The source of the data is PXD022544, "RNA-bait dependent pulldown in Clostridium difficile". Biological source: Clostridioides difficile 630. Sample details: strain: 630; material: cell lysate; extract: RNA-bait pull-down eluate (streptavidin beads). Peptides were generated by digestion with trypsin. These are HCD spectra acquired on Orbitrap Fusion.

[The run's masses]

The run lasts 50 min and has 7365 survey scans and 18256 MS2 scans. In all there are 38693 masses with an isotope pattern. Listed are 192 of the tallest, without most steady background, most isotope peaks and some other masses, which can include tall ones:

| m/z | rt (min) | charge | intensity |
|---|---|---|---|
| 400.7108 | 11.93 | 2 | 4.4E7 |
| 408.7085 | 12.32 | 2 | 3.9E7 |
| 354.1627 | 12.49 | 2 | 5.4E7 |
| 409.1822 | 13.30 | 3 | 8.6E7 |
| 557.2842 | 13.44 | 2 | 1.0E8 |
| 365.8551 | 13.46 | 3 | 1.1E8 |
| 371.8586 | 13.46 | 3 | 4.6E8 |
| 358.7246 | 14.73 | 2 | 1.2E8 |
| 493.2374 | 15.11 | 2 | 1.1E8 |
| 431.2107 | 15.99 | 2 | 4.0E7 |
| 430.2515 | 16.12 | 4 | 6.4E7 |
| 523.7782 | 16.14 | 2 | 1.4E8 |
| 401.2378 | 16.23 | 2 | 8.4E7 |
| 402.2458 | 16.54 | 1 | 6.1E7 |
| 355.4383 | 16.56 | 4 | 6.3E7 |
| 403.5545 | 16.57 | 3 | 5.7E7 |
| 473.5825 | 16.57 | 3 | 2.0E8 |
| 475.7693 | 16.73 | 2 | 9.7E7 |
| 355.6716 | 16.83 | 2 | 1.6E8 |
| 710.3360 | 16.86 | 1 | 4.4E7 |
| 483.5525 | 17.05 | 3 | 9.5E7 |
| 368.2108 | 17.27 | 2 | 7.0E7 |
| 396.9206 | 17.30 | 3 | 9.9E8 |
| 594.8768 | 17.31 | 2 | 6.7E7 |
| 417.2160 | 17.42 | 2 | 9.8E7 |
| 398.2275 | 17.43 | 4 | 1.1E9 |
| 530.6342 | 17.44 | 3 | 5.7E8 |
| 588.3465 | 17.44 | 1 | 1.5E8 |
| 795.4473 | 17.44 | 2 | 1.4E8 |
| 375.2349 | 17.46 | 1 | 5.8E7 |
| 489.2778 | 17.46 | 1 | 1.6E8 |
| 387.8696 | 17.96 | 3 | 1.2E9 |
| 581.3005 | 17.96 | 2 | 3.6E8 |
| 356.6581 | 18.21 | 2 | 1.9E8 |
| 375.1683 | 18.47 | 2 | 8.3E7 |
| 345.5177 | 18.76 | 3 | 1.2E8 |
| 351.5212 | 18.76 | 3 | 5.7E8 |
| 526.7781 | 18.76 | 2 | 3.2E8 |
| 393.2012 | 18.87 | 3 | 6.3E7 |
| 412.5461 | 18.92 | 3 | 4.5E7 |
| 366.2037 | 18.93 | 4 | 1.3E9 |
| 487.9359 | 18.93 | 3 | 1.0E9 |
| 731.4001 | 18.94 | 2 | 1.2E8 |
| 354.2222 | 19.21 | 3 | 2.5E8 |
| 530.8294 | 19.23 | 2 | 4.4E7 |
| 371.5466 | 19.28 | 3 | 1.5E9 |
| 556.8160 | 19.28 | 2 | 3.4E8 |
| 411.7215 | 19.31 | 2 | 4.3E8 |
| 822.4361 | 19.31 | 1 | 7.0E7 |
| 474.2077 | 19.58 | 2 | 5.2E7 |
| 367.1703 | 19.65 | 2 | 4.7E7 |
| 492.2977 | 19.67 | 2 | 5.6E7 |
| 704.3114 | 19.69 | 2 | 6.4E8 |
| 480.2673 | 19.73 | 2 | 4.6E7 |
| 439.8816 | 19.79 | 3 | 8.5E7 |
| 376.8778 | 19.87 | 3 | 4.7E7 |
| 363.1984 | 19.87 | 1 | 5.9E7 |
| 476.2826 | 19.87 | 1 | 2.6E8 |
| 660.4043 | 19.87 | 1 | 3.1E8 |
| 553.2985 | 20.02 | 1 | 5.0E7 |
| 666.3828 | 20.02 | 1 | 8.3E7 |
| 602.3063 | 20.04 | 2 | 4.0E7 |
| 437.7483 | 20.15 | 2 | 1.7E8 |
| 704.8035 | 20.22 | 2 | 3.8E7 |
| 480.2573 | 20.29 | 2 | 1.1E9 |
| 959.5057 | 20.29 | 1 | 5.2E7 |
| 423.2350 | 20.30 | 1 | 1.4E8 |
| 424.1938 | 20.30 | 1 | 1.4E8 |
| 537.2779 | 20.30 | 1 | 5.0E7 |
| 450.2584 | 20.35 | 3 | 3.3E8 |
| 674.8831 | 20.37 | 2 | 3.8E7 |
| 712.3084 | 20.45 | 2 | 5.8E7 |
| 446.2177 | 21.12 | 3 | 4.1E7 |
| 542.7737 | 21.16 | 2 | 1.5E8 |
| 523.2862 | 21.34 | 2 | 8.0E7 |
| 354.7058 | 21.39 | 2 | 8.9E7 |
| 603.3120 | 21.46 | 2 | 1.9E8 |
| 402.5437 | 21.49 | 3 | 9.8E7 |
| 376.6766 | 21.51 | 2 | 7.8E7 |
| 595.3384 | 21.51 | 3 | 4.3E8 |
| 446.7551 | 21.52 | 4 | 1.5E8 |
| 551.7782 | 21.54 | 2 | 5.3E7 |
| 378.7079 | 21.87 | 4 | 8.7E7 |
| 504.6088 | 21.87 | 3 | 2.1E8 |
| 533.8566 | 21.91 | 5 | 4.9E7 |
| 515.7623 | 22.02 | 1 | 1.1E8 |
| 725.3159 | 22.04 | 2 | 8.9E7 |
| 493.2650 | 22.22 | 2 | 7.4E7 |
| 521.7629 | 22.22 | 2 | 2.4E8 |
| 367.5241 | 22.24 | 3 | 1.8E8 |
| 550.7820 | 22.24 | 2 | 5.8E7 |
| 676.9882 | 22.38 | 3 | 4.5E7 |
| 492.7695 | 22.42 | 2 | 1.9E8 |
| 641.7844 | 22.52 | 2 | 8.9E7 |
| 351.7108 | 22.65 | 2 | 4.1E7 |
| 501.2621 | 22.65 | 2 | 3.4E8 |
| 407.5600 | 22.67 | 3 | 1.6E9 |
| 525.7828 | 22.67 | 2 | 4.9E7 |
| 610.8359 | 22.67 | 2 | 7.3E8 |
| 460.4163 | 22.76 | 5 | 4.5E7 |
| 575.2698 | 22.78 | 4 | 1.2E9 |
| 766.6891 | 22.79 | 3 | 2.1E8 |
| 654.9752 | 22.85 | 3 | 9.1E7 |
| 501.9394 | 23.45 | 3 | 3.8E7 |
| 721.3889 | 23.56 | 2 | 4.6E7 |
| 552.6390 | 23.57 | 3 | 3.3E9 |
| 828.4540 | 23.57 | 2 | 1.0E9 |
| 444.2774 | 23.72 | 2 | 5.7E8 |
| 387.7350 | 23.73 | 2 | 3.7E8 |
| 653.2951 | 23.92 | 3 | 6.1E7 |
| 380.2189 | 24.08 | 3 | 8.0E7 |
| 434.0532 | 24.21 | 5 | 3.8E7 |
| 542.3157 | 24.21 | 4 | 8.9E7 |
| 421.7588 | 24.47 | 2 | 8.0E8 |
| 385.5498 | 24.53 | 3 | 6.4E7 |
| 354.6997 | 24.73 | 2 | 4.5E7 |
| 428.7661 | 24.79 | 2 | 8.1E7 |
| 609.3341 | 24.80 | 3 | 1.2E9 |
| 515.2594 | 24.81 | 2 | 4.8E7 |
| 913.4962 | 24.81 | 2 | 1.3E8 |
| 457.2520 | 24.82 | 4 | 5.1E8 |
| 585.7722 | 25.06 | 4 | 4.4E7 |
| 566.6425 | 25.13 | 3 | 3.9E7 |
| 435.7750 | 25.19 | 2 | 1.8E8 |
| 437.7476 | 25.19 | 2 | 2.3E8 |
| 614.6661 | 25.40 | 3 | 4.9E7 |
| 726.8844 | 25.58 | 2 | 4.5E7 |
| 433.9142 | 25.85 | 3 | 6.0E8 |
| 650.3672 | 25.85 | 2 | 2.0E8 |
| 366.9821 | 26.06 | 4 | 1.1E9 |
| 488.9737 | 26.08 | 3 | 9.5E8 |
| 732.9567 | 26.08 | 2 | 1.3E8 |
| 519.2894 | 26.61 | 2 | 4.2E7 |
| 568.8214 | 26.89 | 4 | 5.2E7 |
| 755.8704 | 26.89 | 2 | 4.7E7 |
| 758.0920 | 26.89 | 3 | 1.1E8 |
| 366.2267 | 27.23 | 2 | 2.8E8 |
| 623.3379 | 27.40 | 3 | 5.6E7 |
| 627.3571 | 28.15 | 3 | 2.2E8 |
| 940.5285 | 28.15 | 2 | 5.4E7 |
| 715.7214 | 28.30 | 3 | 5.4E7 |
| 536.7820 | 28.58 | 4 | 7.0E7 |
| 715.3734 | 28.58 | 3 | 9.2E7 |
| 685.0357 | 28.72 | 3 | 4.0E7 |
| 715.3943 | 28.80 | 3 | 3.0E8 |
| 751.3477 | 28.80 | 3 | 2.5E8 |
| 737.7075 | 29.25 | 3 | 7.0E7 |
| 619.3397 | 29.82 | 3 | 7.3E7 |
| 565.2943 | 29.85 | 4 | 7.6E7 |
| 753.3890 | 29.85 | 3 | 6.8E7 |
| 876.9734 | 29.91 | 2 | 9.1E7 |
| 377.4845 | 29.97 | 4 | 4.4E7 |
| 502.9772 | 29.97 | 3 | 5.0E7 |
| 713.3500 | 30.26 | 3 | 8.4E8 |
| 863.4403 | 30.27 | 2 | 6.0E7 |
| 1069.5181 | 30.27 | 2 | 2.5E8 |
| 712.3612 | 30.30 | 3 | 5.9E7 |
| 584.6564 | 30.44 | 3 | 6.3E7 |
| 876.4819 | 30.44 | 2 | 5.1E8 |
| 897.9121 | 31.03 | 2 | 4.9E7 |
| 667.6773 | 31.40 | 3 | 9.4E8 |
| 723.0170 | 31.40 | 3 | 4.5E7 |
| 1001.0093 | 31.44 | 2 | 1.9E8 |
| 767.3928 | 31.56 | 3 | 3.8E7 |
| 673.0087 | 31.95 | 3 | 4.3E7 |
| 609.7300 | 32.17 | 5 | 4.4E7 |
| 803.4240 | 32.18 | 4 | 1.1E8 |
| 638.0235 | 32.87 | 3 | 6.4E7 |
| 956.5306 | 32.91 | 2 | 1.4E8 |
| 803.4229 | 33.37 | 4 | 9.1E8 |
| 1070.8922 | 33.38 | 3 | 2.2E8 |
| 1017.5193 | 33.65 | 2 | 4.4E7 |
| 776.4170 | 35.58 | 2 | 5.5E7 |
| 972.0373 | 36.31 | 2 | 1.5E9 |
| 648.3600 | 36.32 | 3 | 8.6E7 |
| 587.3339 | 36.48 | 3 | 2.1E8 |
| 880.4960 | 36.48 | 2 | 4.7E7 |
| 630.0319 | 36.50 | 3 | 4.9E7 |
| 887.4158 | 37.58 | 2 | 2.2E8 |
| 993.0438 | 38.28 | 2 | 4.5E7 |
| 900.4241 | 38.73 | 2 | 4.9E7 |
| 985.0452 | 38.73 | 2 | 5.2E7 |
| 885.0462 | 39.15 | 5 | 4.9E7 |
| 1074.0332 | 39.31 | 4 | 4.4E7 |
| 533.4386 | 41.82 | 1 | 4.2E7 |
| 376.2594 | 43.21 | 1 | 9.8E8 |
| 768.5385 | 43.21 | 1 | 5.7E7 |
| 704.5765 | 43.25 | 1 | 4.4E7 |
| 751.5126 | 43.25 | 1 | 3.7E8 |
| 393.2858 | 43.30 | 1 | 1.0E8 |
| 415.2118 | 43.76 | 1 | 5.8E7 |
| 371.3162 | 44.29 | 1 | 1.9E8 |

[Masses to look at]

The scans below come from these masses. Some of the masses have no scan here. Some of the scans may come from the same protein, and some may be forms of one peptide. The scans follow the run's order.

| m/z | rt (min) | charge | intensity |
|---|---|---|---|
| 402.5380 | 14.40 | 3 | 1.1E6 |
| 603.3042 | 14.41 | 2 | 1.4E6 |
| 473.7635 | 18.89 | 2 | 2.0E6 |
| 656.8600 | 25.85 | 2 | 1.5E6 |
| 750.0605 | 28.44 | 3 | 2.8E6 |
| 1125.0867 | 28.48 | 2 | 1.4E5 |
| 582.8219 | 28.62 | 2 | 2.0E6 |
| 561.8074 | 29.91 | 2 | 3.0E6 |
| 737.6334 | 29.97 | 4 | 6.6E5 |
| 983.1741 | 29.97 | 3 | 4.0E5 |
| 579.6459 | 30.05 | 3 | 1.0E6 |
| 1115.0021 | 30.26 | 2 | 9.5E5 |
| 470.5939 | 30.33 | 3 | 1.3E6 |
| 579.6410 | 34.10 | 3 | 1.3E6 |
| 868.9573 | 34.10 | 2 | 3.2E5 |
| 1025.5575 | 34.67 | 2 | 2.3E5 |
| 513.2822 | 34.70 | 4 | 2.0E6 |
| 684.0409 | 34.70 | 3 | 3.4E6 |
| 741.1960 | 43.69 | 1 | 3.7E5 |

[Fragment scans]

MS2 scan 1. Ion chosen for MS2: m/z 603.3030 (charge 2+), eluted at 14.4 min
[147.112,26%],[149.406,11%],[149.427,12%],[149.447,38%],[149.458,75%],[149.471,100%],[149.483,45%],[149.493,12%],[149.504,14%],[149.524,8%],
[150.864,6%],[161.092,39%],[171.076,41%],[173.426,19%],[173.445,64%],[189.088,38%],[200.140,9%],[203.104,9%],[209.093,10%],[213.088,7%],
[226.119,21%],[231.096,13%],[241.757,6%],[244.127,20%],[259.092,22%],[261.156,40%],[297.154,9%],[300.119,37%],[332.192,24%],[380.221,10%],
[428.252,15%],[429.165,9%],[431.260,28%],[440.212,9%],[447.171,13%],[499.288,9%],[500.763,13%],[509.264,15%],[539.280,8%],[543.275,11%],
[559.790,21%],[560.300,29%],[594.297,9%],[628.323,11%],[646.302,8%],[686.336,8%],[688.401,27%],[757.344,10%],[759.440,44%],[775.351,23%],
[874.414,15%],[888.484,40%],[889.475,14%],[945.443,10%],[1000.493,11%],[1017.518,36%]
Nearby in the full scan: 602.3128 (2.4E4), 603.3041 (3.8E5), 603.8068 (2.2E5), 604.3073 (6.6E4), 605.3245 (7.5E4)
Matched peaks: [(147.112, "y1 +K"), (261.156, "y2 +N"), (332.192, "y3 +A"), (431.260, "y4 +V"), (560.300, "y5 +E"), (688.401, "y6 +K"), (759.440, "y7 +A"), (380.221, "y7²⁺"), (888.484, "y8 +E"), (1017.518, "y9 +E"), (509.264, "y9²⁺"), (559.790, "y10²⁺ +T"), (189.088, "b2 +ST"), (447.171, "b4 +EE"), (646.302, "b6 +AK"), (775.351, "b7 +E"), (874.414, "b8 +V"), (945.443, "b9 +A"), (244.127, "y2-NH3"), (543.275, "y5-NH3"), (1000.493, "y9-NH3"), (171.076, "b2-H2O"), (300.119, "b3-H2O"), (429.165, "b4-H2O"), (757.344, "b7-H2O"), (161.092, "a2"), (594.297, "parent-H2O²⁺"), (200.140, "internal-AK"), (203.104, "internal-TE-CO"), (213.088, "internal-TE-H2O"), (231.096, "internal-TE"), (259.092, "internal-EE"), (428.252, "internal-AKEV")]
Sequence: STEEAKEVANK
Confidence in the match: high, 99%
Protein: Pyruvate carboxylase (pycA, Q18CA4)

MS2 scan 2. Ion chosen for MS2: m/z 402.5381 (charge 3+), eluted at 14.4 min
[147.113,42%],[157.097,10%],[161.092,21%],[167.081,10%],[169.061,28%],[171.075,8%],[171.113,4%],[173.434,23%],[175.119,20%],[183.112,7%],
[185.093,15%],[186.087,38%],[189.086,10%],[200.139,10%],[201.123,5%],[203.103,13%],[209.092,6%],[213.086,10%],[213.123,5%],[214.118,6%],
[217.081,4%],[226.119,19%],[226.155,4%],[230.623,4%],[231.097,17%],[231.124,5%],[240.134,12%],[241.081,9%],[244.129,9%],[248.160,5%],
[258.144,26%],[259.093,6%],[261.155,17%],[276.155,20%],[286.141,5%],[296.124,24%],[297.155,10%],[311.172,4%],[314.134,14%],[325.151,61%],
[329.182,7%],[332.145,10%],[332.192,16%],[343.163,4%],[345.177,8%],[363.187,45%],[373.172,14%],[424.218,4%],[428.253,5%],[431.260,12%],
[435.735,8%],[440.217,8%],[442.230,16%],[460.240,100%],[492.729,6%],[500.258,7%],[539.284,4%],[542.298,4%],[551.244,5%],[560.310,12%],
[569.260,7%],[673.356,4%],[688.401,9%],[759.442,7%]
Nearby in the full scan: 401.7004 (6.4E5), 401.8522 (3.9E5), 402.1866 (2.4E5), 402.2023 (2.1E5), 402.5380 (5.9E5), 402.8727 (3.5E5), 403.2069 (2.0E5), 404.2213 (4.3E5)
Same neutral mass as scan 1, at another charge and at about the same time. The peaks in common include scan 1's b2, y1, y2, y3, y4, y5, y6 and y7.
Matched peaks: [(147.113, "y1 +K"), (261.155, "y2 +N"), (332.192, "y3 +A"), (431.260, "y4 +V"), (560.310, "y5 +E"), (688.401, "y6 +K"), (759.442, "y7 +A"), (189.086, "b2 +ST"), (244.129, "y2-NH3"), (542.298, "y5-H2O"), (435.735, "y8-H2O²⁺"), (500.258, "y9-H2O²⁺"), (171.075, "b2-H2O"), (161.092, "a2"), (311.172, "internal-EAK-H2O"), (329.182, "internal-EAK"), (428.253, "internal-AKEV")]
Sequence: STEEAKEVANK
Confidence in the match: high, 99%
Protein: Pyruvate carboxylase (pycA, Q18CA4)

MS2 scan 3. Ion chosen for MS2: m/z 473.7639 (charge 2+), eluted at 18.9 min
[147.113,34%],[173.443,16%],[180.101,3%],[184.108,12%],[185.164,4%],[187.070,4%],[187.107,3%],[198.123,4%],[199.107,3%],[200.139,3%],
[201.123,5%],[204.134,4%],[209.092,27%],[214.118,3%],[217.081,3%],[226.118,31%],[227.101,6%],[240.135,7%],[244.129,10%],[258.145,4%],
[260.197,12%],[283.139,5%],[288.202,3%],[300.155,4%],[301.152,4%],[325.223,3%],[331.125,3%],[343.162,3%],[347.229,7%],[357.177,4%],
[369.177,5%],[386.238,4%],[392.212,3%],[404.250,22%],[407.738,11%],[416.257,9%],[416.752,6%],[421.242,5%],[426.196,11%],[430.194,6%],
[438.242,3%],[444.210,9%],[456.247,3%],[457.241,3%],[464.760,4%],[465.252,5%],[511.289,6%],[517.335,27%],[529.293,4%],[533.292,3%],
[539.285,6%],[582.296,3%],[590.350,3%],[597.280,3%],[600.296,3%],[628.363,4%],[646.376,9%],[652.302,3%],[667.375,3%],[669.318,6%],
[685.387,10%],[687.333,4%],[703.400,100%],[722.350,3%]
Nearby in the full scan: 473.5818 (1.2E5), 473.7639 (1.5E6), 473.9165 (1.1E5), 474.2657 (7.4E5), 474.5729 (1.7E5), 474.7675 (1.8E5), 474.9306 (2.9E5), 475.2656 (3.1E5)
Matched peaks: [(147.113, "y1 +K"), (260.197, "y2 +I"), (347.229, "y3 +S"), (404.250, "y4 +G"), (517.335, "y5 +I"), (646.376, "y6 +E"), (703.400, "y7 +G"), (416.257, "y8²⁺ +K"), (244.129, "b2 +DK"), (301.152, "b3 +G"), (430.194, "b4 +E"), (600.296, "b6 +IG"), (687.333, "b7 +S"), (386.238, "y4-H2O"), (628.363, "y6-H2O"), (685.387, "y7-H2O"), (407.738, "y8-NH3²⁺"), (226.118, "b2-H2O"), (227.101, "b2-NH3"), (283.139, "b3-H2O"), (582.296, "b6-H2O"), (669.318, "b7-H2O"), (464.760, "parent-H2O²⁺"), (465.252, "parent-NH3²⁺"), (187.070, "internal-GE"), (201.123, "internal-SI"), (240.135, "internal-IGS-H2O"), (258.145, "internal-IGS"), (300.155, "internal-GEI"), (357.177, "internal-GEIG")]
Sequence: DKGEIGSIK
Confidence in the match: high, 99%
Protein: Threonine--tRNA ligase (thrS, Q189B8)

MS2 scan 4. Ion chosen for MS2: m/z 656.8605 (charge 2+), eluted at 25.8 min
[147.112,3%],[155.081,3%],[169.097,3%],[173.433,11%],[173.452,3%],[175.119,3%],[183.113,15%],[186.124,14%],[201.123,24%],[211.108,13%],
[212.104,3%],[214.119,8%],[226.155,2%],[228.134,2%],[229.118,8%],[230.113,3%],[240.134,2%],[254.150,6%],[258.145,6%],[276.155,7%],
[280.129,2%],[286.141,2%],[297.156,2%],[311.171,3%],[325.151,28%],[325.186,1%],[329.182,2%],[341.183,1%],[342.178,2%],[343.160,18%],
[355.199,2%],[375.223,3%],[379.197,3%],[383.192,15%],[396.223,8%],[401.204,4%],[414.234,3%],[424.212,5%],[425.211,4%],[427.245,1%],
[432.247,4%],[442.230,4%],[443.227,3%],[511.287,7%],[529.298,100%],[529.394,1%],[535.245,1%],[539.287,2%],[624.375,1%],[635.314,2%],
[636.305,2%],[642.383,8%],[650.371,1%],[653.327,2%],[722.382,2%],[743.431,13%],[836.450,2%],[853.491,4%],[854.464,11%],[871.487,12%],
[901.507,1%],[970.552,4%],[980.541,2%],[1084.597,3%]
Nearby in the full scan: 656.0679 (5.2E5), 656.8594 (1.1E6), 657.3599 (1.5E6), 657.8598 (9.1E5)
Matched peaks: [(147.112, "y1 +K"), (276.155, "y2 +E"), (375.223, "y3 +V"), (432.247, "y4 +G"), (529.298, "y5 +P"), (642.383, "y6 +I"), (743.431, "y7 +T"), (871.487, "y8 +Q"), (970.552, "y9 +V"), (1084.597, "y10 +N"), (229.118, "b2 +EV"), (343.160, "b3 +N"), (442.230, "b4 +V"), (258.145, "y2-H2O"), (414.234, "y4-H2O"), (511.287, "y5-H2O"), (624.375, "y6-H2O"), (854.464, "y8-NH3"), (427.245, "y8-H2O²⁺"), (211.108, "b2-H2O"), (325.151, "b3-H2O"), (653.327, "b6-H2O"), (201.123, "a2"), (155.081, "internal-PG"), (186.124, "internal-VN-CO"), (212.104, "internal-QT-H2O"), (214.119, "internal-VN"), (228.134, "internal-VQ"), (230.113, "internal-QT"), (254.150, "internal-PGV"), (286.141, "internal-GVE"), (311.171, "internal-VQT-H2O"), (329.182, "internal-VQT"), (342.178, "internal-NVQ"), (383.192, "internal-PGVE"), (443.227, "internal-NVQT")]
Sequence: EVNVQTIPGVEK
Confidence in the match: high, 99%
Protein: Pyruvate carboxylase (pycA, Q18CA4)

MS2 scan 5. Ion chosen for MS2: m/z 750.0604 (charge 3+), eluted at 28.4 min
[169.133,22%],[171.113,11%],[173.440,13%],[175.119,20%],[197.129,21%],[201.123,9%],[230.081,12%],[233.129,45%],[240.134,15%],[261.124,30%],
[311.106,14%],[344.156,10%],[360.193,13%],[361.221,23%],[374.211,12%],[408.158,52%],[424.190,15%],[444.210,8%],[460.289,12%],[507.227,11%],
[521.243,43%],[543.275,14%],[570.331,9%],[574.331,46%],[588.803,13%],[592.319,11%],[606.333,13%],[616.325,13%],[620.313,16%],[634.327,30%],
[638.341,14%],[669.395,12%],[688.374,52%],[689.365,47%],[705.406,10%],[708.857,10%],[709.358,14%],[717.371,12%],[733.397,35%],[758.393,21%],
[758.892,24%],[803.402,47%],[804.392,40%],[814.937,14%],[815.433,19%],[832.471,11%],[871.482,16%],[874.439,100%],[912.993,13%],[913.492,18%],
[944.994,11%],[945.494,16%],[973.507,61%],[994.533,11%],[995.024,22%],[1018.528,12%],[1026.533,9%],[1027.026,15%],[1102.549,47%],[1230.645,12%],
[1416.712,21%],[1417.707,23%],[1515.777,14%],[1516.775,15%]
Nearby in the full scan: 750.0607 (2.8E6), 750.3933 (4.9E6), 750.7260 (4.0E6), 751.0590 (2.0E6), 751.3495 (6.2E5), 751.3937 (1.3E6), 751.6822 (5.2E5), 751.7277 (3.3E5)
Matched peaks: [(175.119, "y1 +R"), (361.221, "y3 +SV"), (460.289, "y4 +V"), (574.331, "y5 +N"), (688.374, "y6 +N"), (803.402, "y7 +D"), (874.439, "y8 +A"), (973.507, "y9 +V"), (1102.549, "y10 +E"), (1230.645, "y11 +K"), (1416.712, "y13 +GE"), (708.857, "y13²⁺"), (1515.777, "y14 +V"), (758.393, "y14²⁺"), (814.937, "y15²⁺ +I"), (871.482, "y16²⁺ +L"), (944.994, "y17²⁺ +M[Oxidation]"), (1026.533, "y18²⁺ +Y"), (197.129, "b2 +VP"), (360.193, "b3 +Y"), (507.227, "b4 +M[Oxidation]"), (620.313, "b5 +L"), (733.397, "b6 +I"), (832.471, "b7 +V"), (1018.528, "b9 +GE"), (638.341, "b11²⁺ +KE"), (912.993, "y17-CH4SO²⁺"), (994.533, "y18-CH4SO²⁺"), (669.395, "b6-CH4SO"), (169.133, "a2"), (592.319, "a5"), (705.406, "a6"), (171.113, "internal-VA"), (233.129, "internal-PY-CO"), (261.124, "internal-PY"), (311.106, "internal-YM[Oxidation]"), (374.211, "internal-M[Oxidation]LI"), (408.158, "internal-PYM[Oxidation]"), (424.190, "internal-YM[Oxidation]L"), (444.210, "internal-GEKE"), (521.243, "internal-PYM[Oxidation]L"), (634.327, "internal-PYM[Oxidation]LI"), (709.358, "y13²⁺ iso1"), (758.892, "y14²⁺ iso1"), (815.433, "y15²⁺ iso1"), (913.492, "y17-CH4SO²⁺ iso1"), (945.494, "y17²⁺ iso1"), (1027.026, "y18²⁺ iso1"), (1417.707, "y13 iso1"), (1516.775, "y14 iso1")]
Sequence: VPYM[Oxidation]LIVGEKEVADNNVSVR
Confidence in the match: high, 99%
Protein: Threonine--tRNA ligase (thrS, Q189B8)

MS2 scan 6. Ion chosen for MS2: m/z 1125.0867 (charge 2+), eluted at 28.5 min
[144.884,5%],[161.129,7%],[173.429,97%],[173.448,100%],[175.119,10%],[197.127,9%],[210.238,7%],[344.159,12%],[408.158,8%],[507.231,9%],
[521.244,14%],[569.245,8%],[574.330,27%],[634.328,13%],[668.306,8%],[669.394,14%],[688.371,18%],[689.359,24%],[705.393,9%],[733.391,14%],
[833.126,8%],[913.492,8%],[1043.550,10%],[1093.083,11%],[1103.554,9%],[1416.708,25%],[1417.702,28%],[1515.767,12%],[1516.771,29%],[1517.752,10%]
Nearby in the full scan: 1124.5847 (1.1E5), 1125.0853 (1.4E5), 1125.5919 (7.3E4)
Matched peaks: [(175.119, "y1 +R"), (574.330, "y5"), (688.371, "y6 +N"), (1416.708, "y13"), (1515.767, "y14 +V"), (197.127, "b2 +VP"), (507.231, "b4 +YM[Oxidation]"), (733.391, "b6 +LI"), (669.394, "b6-CH4SO"), (705.393, "a6"), (408.158, "internal-PYM[Oxidation]"), (521.244, "internal-PYM[Oxidation]L"), (634.328, "internal-PYM[Oxidation]LI"), (1417.702, "y13 iso1"), (1516.771, "y14 iso1")]
Sequence: VPYM[Oxidation]LIVGEKEVADNNVSVR via the M+1 peak
Confidence in the match: fairly high, 85%
Close rivals: other (very low, 15%)
Protein: Threonine--tRNA ligase (thrS, Q189B8)

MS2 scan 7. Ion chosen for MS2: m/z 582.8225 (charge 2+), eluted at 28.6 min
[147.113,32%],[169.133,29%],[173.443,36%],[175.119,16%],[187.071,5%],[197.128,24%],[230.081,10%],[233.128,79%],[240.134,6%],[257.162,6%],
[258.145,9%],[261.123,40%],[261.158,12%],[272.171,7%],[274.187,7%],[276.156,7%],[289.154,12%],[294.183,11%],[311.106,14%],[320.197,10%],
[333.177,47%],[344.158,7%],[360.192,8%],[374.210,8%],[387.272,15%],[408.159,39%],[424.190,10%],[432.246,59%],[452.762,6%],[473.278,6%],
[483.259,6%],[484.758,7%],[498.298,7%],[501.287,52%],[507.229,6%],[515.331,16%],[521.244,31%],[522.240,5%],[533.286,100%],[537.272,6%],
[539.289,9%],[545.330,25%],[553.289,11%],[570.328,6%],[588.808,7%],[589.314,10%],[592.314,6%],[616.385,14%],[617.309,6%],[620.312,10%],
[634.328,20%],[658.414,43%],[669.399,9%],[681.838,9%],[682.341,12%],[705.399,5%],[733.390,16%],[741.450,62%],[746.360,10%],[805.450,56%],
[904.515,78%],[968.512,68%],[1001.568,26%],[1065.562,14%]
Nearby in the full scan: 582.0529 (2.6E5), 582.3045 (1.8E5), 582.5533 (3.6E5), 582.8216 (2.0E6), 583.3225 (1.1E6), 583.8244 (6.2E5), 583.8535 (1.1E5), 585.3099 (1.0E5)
Relative to scan 5, this peptide measures about 1083.53 Da lighter. The peaks in common include scan 5's b2, b3, b4, b5 and b6. Moved by the same mass, divided by the ion's charge: scan 5's y11 to 147.113 (y1 here), y13 to 333.177 (y3 here), y14 to 432.246 (y4 here), y18²⁺ to 484.758 (y8²⁺ here).
Matched peaks: [(147.113, "y1 +K"), (276.156, "y2 +E"), (333.177, "y3 +G"), (432.246, "y4 +V"), (545.330, "y5 +I"), (658.414, "y6 +L"), (805.450, "y7 +M[Oxidation]"), (968.512, "y8 +Y"), (484.758, "y8²⁺"), (1065.562, "y9 +P"), (533.286, "y9²⁺"), (197.128, "b2 +VP"), (360.192, "b3 +Y"), (507.229, "b4 +M[Oxidation]"), (620.312, "b5 +L"), (733.390, "b6 +I"), (258.145, "y2-H2O"), (741.450, "y7-CH4SO"), (904.515, "y8-CH4SO"), (452.762, "y8-CH4SO²⁺"), (1001.568, "y9-CH4SO"), (501.287, "y9-CH4SO²⁺"), (669.399, "b6-CH4SO"), (169.133, "a2"), (592.314, "a5"), (705.399, "a6"), (187.071, "internal-GE"), (233.128, "internal-PY-CO"), (261.123, "internal-PY"), (311.106, "internal-YM[Oxidation]"), (374.210, "internal-M[Oxidation]LI"), (408.159, "internal-PYM[Oxidation]"), (424.190, "internal-YM[Oxidation]L"), (473.278, "internal-M[Oxidation]LIV"), (521.244, "internal-PYM[Oxidation]L"), (537.272, "internal-YM[Oxidation]LI"), (634.328, "internal-PYM[Oxidation]LI")]
Sequence: VPYM[Oxidation]LIVGEK
Confidence in the match: high, 99%
Protein: Threonine--tRNA ligase (thrS, Q189B8)

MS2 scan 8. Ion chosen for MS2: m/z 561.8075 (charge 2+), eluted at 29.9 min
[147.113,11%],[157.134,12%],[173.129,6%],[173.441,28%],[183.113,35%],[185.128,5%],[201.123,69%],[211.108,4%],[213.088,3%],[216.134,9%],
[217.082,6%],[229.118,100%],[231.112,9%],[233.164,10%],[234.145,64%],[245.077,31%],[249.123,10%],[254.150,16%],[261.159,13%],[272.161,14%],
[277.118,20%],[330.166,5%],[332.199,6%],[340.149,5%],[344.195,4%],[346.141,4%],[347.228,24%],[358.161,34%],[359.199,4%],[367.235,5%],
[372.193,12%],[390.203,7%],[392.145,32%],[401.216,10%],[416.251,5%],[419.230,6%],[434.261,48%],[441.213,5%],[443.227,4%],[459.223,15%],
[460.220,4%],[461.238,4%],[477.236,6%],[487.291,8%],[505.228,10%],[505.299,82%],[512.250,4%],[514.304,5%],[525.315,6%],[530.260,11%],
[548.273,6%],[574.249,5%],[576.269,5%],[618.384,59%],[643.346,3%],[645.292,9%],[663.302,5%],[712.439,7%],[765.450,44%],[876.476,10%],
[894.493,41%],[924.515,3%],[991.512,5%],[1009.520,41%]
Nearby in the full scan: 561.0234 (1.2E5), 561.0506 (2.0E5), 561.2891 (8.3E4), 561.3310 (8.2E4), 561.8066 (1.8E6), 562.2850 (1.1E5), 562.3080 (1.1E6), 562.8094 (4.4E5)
Matched peaks: [(147.113, "y1 +K"), (234.145, "y2 +S"), (347.228, "y3 +I"), (434.261, "y4 +S"), (505.299, "y5 +A"), (618.384, "y6 +I"), (765.450, "y7 +F"), (894.493, "y8 +E"), (1009.520, "y9 +D"), (229.118, "b2 +LD"), (358.161, "b3 +E"), (505.228, "b4 +F"), (216.134, "y2-H2O"), (416.251, "y4-H2O"), (487.291, "y5-H2O"), (876.476, "y8-H2O"), (991.512, "y9-H2O"), (211.108, "b2-H2O"), (340.149, "b3-H2O"), (201.123, "a2"), (330.166, "a3"), (477.236, "a4"), (157.134, "internal-IA-CO"), (185.128, "internal-IA"), (217.082, "internal-DE-CO"), (233.164, "internal-FI-CO"), (245.077, "internal-DE"), (249.123, "internal-EF-CO"), (254.150, "internal-IAS-H2O"), (261.159, "internal-FI"), (272.161, "internal-IAS"), (277.118, "internal-EF"), (332.199, "internal-FIA"), (372.193, "internal-EFI-H2O"), (390.203, "internal-EFI"), (392.145, "internal-DEF"), (419.230, "internal-FIAS"), (461.238, "internal-EFIA")]
Sequence: LDEFIASISK
Confidence in the match: high, 99%
Protein: Threonine--tRNA ligase (thrS, Q189B8)

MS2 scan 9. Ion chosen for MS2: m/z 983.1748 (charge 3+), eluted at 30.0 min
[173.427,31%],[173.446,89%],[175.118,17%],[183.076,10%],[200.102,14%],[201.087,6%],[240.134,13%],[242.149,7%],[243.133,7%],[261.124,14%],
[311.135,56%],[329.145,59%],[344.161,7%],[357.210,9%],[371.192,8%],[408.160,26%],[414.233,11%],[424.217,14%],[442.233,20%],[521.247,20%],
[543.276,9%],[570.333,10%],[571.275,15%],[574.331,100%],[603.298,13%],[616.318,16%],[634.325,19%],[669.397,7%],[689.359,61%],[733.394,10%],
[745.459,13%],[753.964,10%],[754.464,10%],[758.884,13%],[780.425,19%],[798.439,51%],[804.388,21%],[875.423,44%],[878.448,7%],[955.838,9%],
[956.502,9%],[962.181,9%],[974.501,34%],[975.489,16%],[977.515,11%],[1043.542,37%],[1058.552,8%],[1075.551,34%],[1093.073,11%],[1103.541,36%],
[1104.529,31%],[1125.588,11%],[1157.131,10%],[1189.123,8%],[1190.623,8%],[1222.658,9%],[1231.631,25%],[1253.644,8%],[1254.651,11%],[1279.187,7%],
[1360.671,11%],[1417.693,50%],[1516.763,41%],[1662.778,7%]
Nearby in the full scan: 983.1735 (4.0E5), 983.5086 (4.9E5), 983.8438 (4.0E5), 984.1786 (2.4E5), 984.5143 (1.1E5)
Matched peaks: [(175.118, "y1 +R"), (574.331, "y5"), (689.359, "y6 +N[Deamidated]"), (804.388, "y7 +D"), (875.423, "y8 +A"), (974.501, "y9 +V"), (1103.541, "y10 +E"), (1231.631, "y11 +K"), (616.318, "y11²⁺"), (1360.671, "y12 +E"), (1417.693, "y13 +G"), (1516.763, "y14 +V"), (758.884, "y14²⁺"), (1075.551, "y19²⁺"), (1189.123, "y21²⁺ +KV"), (1253.644, "y22²⁺ +E"), (201.087, "b2 +EA"), (329.145, "b3 +Q"), (442.233, "b4 +L"), (571.275, "b5 +E"), (798.439, "b7 +KV"), (1058.552, "b9 +PY"), (603.298, "b10²⁺ +M[Oxidation]"), (1043.542, "y19-CH4SO²⁺"), (1157.131, "y21-CH4SO²⁺"), (183.076, "b2-H2O"), (311.135, "b3-H2O"), (424.217, "b4-H2O"), (780.425, "b7-H2O"), (414.233, "a4"), (543.276, "a5"), (200.102, "internal-AQ"), (242.149, "internal-QL"), (243.133, "internal-LE"), (261.124, "internal-PY"), (371.192, "internal-QLE"), (408.160, "internal-PYM[Oxidation]"), (521.247, "internal-PYM[Oxidation]L"), (634.325, "internal-PYM[Oxidation]LI"), (733.394, "internal-PYM[Oxidation]LIV")]
Sequence: EAQLEKVPYM[Oxidation]LIVGEKEVADN[Deamidated]NVSVR
Confidence in the match: fairly high, 95%
Protein: Threonine--tRNA ligase (thrS, Q189B8)

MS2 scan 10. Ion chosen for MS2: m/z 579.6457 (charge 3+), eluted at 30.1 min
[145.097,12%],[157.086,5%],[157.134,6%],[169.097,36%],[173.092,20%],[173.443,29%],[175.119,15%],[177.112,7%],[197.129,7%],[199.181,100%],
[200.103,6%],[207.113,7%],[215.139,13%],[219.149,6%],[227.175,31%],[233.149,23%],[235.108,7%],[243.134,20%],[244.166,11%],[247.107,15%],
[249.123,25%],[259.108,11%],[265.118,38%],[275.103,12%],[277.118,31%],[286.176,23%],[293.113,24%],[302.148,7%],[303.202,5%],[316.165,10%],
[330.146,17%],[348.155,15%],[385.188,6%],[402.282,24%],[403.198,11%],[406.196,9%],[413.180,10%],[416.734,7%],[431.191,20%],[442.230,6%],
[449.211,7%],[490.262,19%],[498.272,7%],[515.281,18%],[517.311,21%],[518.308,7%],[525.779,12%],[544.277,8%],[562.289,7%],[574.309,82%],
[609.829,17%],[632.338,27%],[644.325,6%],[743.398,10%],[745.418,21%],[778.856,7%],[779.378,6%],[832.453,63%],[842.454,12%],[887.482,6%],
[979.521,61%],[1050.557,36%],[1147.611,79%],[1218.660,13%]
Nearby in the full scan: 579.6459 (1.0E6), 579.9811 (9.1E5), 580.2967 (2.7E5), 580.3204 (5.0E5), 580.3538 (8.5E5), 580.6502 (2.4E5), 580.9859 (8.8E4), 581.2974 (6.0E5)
Matched peaks: [(175.119, "y1 +R"), (402.282, "y3 +KV"), (517.311, "y4 +D"), (632.338, "y5 +D"), (745.418, "y6 +L"), (832.453, "y7 +S"), (416.734, "y7²⁺"), (979.521, "y8 +F"), (490.262, "y8²⁺"), (1050.557, "y9 +A"), (525.779, "y9²⁺"), (1147.611, "y10 +P"), (574.309, "y10²⁺"), (1218.660, "y11 +A"), (609.829, "y11²⁺"), (227.175, "b2 +II"), (199.181, "a2"), (169.097, "internal-AP"), (207.113, "internal-YA-CO"), (215.139, "internal-IE-CO"), (235.108, "internal-YA"), (243.134, "internal-IE"), (265.118, "internal-EY-CO"), (275.103, "internal-EY-H2O"), (293.113, "internal-EY"), (316.165, "internal-PAF"), (403.198, "internal-YAPA"), (406.196, "internal-IEY")]
Sequence: IIEYAPAFSLDDKVR
Confidence in the match: high, 99%
Protein: Pyruvate carboxylase (pycA, Q18CA4)

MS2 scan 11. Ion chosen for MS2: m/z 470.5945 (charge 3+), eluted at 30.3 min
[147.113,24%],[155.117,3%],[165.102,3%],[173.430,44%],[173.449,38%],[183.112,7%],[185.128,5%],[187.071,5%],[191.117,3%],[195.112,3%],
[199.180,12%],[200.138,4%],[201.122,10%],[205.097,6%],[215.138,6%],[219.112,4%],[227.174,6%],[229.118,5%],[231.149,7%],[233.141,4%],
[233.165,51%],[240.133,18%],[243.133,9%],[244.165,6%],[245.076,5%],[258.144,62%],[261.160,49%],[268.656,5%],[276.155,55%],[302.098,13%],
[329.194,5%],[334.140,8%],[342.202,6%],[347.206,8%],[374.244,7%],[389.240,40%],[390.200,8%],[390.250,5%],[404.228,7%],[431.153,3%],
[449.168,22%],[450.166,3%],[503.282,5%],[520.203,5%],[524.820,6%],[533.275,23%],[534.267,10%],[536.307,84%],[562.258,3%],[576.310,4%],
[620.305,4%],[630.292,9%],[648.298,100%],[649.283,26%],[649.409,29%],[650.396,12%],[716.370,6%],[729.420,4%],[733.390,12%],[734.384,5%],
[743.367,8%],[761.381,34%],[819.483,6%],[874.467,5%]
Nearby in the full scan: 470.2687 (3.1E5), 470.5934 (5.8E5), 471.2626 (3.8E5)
Matched peaks: [(147.113, "y1 +K"), (276.155, "y2 +E"), (389.240, "y3 +I"), (536.307, "y4 +F"), (268.656, "y4²⁺"), (200.138, "b2 +KA"), (347.206, "b3 +F"), (404.228, "b4 +G"), (533.275, "b5 +E"), (648.298, "b6 +D"), (761.381, "b7 +I"), (874.467, "b8 +I"), (258.144, "y2-H2O"), (183.112, "b2-NH3"), (329.194, "b3-H2O"), (165.102, "b3-H2O²⁺"), (630.292, "b6-H2O"), (743.367, "b7-H2O"), (620.305, "a6"), (733.390, "a7"), (187.071, "internal-GE"), (191.117, "internal-AF-CO"), (199.180, "internal-II-CO"), (201.122, "internal-DI-CO"), (205.097, "internal-FG"), (215.138, "internal-IE-CO"), (219.112, "internal-AF"), (227.174, "internal-II"), (229.118, "internal-DI"), (233.165, "internal-IF-CO"), (243.133, "internal-IE"), (245.076, "internal-ED"), (261.160, "internal-IF"), (302.098, "internal-GED"), (334.140, "internal-FGE"), (342.202, "internal-DII"), (374.244, "internal-IIF"), (390.200, "internal-FIE"), (449.168, "internal-FGED"), (503.282, "internal-IFIE")]
Sequence: KAFGEDIIFIEK
Confidence in the match: high, 99%
Protein: Pyruvate carboxylase (pycA, Q18CA4)

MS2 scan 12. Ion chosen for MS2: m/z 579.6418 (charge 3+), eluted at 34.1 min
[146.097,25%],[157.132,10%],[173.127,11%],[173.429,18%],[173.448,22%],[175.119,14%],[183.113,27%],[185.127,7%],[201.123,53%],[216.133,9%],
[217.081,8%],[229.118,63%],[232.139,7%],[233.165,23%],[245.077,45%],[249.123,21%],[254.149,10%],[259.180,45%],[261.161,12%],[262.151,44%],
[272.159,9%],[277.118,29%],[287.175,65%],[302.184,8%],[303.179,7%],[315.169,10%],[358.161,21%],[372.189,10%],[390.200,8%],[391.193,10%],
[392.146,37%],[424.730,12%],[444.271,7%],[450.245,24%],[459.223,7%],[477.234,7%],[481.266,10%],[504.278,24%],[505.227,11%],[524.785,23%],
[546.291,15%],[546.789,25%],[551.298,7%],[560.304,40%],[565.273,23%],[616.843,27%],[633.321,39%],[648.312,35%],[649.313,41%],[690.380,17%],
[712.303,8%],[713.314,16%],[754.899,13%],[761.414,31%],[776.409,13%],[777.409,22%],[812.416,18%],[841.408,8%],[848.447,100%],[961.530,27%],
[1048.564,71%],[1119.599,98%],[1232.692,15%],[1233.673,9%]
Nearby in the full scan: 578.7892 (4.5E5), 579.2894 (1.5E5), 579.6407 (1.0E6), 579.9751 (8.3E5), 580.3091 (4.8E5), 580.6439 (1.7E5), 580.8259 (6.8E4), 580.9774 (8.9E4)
Relative to scan 8, the neutral mass is about 614.30 Da heavier. Recurring here: scan 8's b2, b3 and b4. Moved by the same mass: that scan's y1 to 761.414 (y6 here), y2 to 848.447 (y7 here), y3 to 961.530 (y8 here), y4 to 1048.564 (y9 here), y5 to 1119.599 (y10 here).
Matched peaks: [(175.119, "y1 +R"), (262.151, "y2 +S"), (391.193, "y3 +E"), (504.278, "y4 +I"), (633.321, "y5 +E"), (761.414, "y6 +K"), (848.447, "y7 +S"), (424.730, "y7²⁺"), (961.530, "y8 +I"), (481.266, "y8²⁺"), (1048.564, "y9 +S"), (524.785, "y9²⁺"), (1119.599, "y10 +A"), (560.304, "y10²⁺"), (1232.692, "y11 +I"), (616.843, "y11²⁺"), (690.380, "y12²⁺ +F"), (754.899, "y13²⁺ +E"), (812.416, "y14²⁺ +D"), (229.118, "b2 +LD"), (358.161, "b3 +E"), (505.227, "b4 +F"), (551.298, "y10-H2O²⁺"), (201.123, "a2"), (477.234, "a4"), (157.132, "internal-IA-CO"), (185.127, "internal-IA"), (216.133, "internal-SK"), (217.081, "internal-ES"), (233.165, "internal-FI-CO"), (245.077, "internal-DE"), (249.123, "internal-EF-CO"), (254.149, "internal-IAS-H2O"), (261.161, "internal-FI"), (272.159, "internal-IAS"), (277.118, "internal-EF"), (372.189, "internal-EFI-H2O"), (390.200, "internal-EFI"), (392.146, "internal-DEF")]
Sequence: LDEFIASISKEIESR
Confidence in the match: high, 99%
Protein: Threonine--tRNA ligase (thrS, Q189B8)

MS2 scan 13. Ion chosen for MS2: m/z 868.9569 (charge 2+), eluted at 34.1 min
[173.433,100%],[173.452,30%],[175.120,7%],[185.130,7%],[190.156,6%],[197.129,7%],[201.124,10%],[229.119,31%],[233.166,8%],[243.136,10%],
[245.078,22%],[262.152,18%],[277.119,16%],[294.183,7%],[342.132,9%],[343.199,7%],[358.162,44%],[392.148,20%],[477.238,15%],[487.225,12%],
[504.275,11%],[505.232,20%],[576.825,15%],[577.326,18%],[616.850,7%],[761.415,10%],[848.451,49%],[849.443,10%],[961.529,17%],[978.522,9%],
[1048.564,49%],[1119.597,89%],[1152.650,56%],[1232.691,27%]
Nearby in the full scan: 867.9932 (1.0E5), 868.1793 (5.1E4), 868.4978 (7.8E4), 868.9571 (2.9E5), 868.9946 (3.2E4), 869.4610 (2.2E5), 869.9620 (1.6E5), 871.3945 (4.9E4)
Same neutral mass as scan 12, at another charge and at about the same time. The peaks in common include that scan's y4, y6, y7, y8, y9, y10, y11 and y11²⁺.
Matched peaks: [(175.120, "y1 +R"), (262.152, "y2 +S"), (504.275, "y4 +IE"), (761.415, "y6 +KE"), (848.451, "y7 +S"), (961.529, "y8 +I"), (1048.564, "y9 +S"), (1119.597, "y10 +A"), (1232.691, "y11 +I"), (616.850, "y11²⁺"), (229.119, "b2 +LD"), (358.162, "b3 +E"), (505.232, "b4 +F"), (487.225, "b4-H2O"), (201.124, "a2"), (477.238, "a4"), (185.130, "internal-IA"), (243.136, "internal-EI"), (245.078, "internal-DE"), (277.119, "internal-EF"), (392.148, "internal-DEF")]
Sequence: LDEFIASISKEIESR
Confidence in the match: high, 99%
Protein: Threonine--tRNA ligase (thrS, Q189B8)

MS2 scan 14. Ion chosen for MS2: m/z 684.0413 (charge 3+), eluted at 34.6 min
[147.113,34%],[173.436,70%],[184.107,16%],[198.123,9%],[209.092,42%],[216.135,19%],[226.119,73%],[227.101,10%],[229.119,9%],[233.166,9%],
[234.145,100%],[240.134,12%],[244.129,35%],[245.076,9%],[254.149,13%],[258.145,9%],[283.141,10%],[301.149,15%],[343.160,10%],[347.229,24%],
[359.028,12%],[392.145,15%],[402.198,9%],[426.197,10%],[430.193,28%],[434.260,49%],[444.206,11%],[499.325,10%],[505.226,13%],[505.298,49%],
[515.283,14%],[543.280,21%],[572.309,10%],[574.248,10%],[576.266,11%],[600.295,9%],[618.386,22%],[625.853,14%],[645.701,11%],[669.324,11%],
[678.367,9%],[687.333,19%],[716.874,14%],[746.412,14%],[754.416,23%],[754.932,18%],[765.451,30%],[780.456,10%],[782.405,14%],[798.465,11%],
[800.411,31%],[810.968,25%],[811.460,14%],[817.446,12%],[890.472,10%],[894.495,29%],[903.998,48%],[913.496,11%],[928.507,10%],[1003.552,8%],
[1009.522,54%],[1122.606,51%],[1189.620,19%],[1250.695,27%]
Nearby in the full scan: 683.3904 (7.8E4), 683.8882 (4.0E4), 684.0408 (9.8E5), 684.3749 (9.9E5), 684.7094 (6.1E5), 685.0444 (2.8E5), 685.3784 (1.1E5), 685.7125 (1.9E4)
Relative to scan 8, the neutral mass is about 927.50 Da heavier. The peaks in common include scan 8's y2, y3, y4, y5, y6, y7, y8 and y9.
Matched peaks: [(147.113, "y1 +K"), (234.145, "y2 +S"), (347.229, "y3 +I"), (434.260, "y4 +S"), (505.298, "y5 +A"), (618.386, "y6 +I"), (765.451, "y7 +F"), (894.495, "y8 +E"), (1009.522, "y9 +D"), (1122.606, "y10 +L"), (1250.695, "y11 +K"), (625.853, "y11²⁺"), (754.416, "y14²⁺ +GSI"), (810.968, "y15²⁺ +I"), (903.998, "y17²⁺ +GE"), (645.701, "y18³⁺ +K"), (244.129, "b2 +DK"), (301.149, "b3 +G"), (430.193, "b4 +E"), (543.280, "b5 +I"), (600.295, "b6 +G"), (687.333, "b7 +S"), (800.411, "b8 +I"), (928.507, "b9 +K"), (716.874, "b13²⁺"), (226.119, "b2-H2O"), (227.101, "b2-NH3"), (283.141, "b3-H2O"), (669.324, "b7-H2O"), (782.405, "b8-H2O"), (216.135, "a2"), (402.198, "a4"), (515.283, "a5"), (678.367, "parent-NH3³⁺"), (229.119, "internal-LD"), (240.134, "internal-IGS-H2O"), (245.076, "internal-DE"), (258.145, "internal-IGS"), (392.145, "internal-DEF"), (505.226, "internal-LDEF")]
Sequence: DKGEIGSIKLDEFIASISK
Confidence in the match: high, 99%
Protein: Threonine--tRNA ligase (thrS, Q189B8)

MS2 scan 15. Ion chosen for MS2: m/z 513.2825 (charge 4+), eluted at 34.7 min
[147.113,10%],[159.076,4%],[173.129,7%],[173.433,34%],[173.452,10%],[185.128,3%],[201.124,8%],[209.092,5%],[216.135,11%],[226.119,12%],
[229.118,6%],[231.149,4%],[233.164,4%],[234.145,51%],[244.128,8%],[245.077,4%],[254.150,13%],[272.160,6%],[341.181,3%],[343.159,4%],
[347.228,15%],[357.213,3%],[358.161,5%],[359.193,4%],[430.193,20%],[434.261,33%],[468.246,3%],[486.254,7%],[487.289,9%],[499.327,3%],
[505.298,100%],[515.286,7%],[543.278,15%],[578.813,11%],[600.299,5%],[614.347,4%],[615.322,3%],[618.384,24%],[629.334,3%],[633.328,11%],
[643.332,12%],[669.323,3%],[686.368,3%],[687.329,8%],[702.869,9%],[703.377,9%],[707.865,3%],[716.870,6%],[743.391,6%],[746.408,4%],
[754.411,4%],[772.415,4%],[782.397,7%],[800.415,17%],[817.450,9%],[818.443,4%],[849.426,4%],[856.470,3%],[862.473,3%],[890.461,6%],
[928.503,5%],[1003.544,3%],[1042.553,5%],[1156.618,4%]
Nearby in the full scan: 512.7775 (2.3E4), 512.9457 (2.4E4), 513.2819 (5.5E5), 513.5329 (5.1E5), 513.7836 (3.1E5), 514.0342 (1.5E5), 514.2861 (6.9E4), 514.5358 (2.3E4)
The same neutral mass as scan 14, in a different charge state and at about the same time. Recurring here: scan 14's b9, b13²⁺, y1, y2, y3, y4, y5 and y6.
Matched peaks: [(147.113, "y1 +K"), (234.145, "y2 +S"), (347.228, "y3 +I"), (434.261, "y4 +S"), (505.298, "y5 +A"), (618.384, "y6 +I"), (244.128, "b2 +DK"), (430.193, "b4 +GE"), (543.278, "b5 +I"), (600.299, "b6 +G"), (687.329, "b7 +S"), (800.415, "b8 +I"), (928.503, "b9 +K"), (1156.618, "b11 +LD"), (578.813, "b11²⁺"), (643.332, "b12²⁺ +E"), (716.870, "b13²⁺ +F"), (487.289, "y5-H2O"), (226.119, "b2-H2O"), (669.323, "b7-H2O"), (782.397, "b8-H2O"), (707.865, "b13-H2O²⁺"), (216.135, "a2"), (515.286, "a5"), (772.415, "a8"), (159.076, "internal-AS"), (173.129, "internal-SI-CO"), (185.128, "internal-IA"), (201.124, "internal-SI"), (229.118, "internal-LD"), (245.077, "internal-DE"), (254.150, "internal-IAS-H2O"), (272.160, "internal-IAS"), (357.213, "internal-KLD"), (358.161, "internal-LDE"), (359.193, "internal-ASIS"), (486.254, "internal-KLDE")]
Sequence: DKGEIGSIKLDEFIASISK
Confidence in the match: high, 99%
Protein: Threonine--tRNA ligase (thrS, Q189B8)

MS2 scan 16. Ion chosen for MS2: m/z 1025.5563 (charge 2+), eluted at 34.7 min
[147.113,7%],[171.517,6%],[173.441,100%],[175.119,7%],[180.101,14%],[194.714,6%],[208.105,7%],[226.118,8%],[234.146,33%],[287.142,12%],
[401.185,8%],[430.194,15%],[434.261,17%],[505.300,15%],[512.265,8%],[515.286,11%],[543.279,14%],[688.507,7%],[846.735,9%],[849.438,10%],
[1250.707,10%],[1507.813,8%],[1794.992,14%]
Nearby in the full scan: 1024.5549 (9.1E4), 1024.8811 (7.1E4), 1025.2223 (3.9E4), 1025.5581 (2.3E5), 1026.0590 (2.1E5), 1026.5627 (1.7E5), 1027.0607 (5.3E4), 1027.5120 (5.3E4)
The same neutral mass as scan 15, in a different charge state and at about the same time. Recurring here: scan 15's b4, b5, y1, y2, y4 and y5.
Matched peaks: [(147.113, "y1 +K"), (234.146, "y2 +S"), (434.261, "y4 +SI"), (505.300, "y5 +A"), (1250.707, "y11"), (430.194, "b4"), (543.279, "b5 +I"), (226.118, "b2-H2O"), (515.286, "a5")]
Sequence: DKGEIGSIKLDEFIASISK
Confidence in the match: fairly high, 90%
Protein: Threonine--tRNA ligase (thrS, Q189B8)

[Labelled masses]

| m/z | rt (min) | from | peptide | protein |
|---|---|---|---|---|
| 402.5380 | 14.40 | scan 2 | STEEAKEVANK | pycA |
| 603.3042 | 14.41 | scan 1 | STEEAKEVANK | pycA |
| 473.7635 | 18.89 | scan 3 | DKGEIGSIK | thrS |
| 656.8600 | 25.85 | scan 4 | EVNVQTIPGVEK | pycA |
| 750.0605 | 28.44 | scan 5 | VPYM[Oxidation]LIVGEKEVADNNVSVR | thrS |
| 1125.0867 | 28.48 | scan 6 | VPYM[Oxidation]LIVGEKEVADNNVSVR via the M+1 peak | thrS |
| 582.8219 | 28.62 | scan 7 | VPYM[Oxidation]LIVGEK | thrS |
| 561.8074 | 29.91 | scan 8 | LDEFIASISK | thrS |
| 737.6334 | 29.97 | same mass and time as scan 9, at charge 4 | EAQLEKVPYM[Oxidation]LIVGEKEVADN[Deamidated]NVSVR | thrS |
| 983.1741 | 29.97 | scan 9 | EAQLEKVPYM[Oxidation]LIVGEKEVADN[Deamidated]NVSVR | thrS |
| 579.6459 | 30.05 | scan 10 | IIEYAPAFSLDDKVR | pycA |
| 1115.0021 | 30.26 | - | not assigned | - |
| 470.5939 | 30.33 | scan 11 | KAFGEDIIFIEK | pycA |
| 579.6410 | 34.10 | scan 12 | LDEFIASISKEIESR | thrS |
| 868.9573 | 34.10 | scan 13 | LDEFIASISKEIESR | thrS |
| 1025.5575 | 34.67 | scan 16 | DKGEIGSIKLDEFIASISK | thrS |
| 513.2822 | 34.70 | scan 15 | DKGEIGSIKLDEFIASISK | thrS |
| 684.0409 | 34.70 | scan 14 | DKGEIGSIKLDEFIASISK | thrS |
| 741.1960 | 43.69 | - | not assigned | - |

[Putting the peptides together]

- Scans 1, 2, 4, 10 and 11: 4 peptides of Pyruvate carboxylase (pycA, Q18CA4). These scans cover residues 129-140, 144-154, 194-205 and 242-256 of its 1143 residues.
- Scans 3, 5, 6, 7, 8, 9, 12, 13, 14, 15 and 16: 7 peptides of Threonine--tRNA ligase (thrS, Q189B8). These scans cover residues 582-607 and 610-633 of its 639 residues.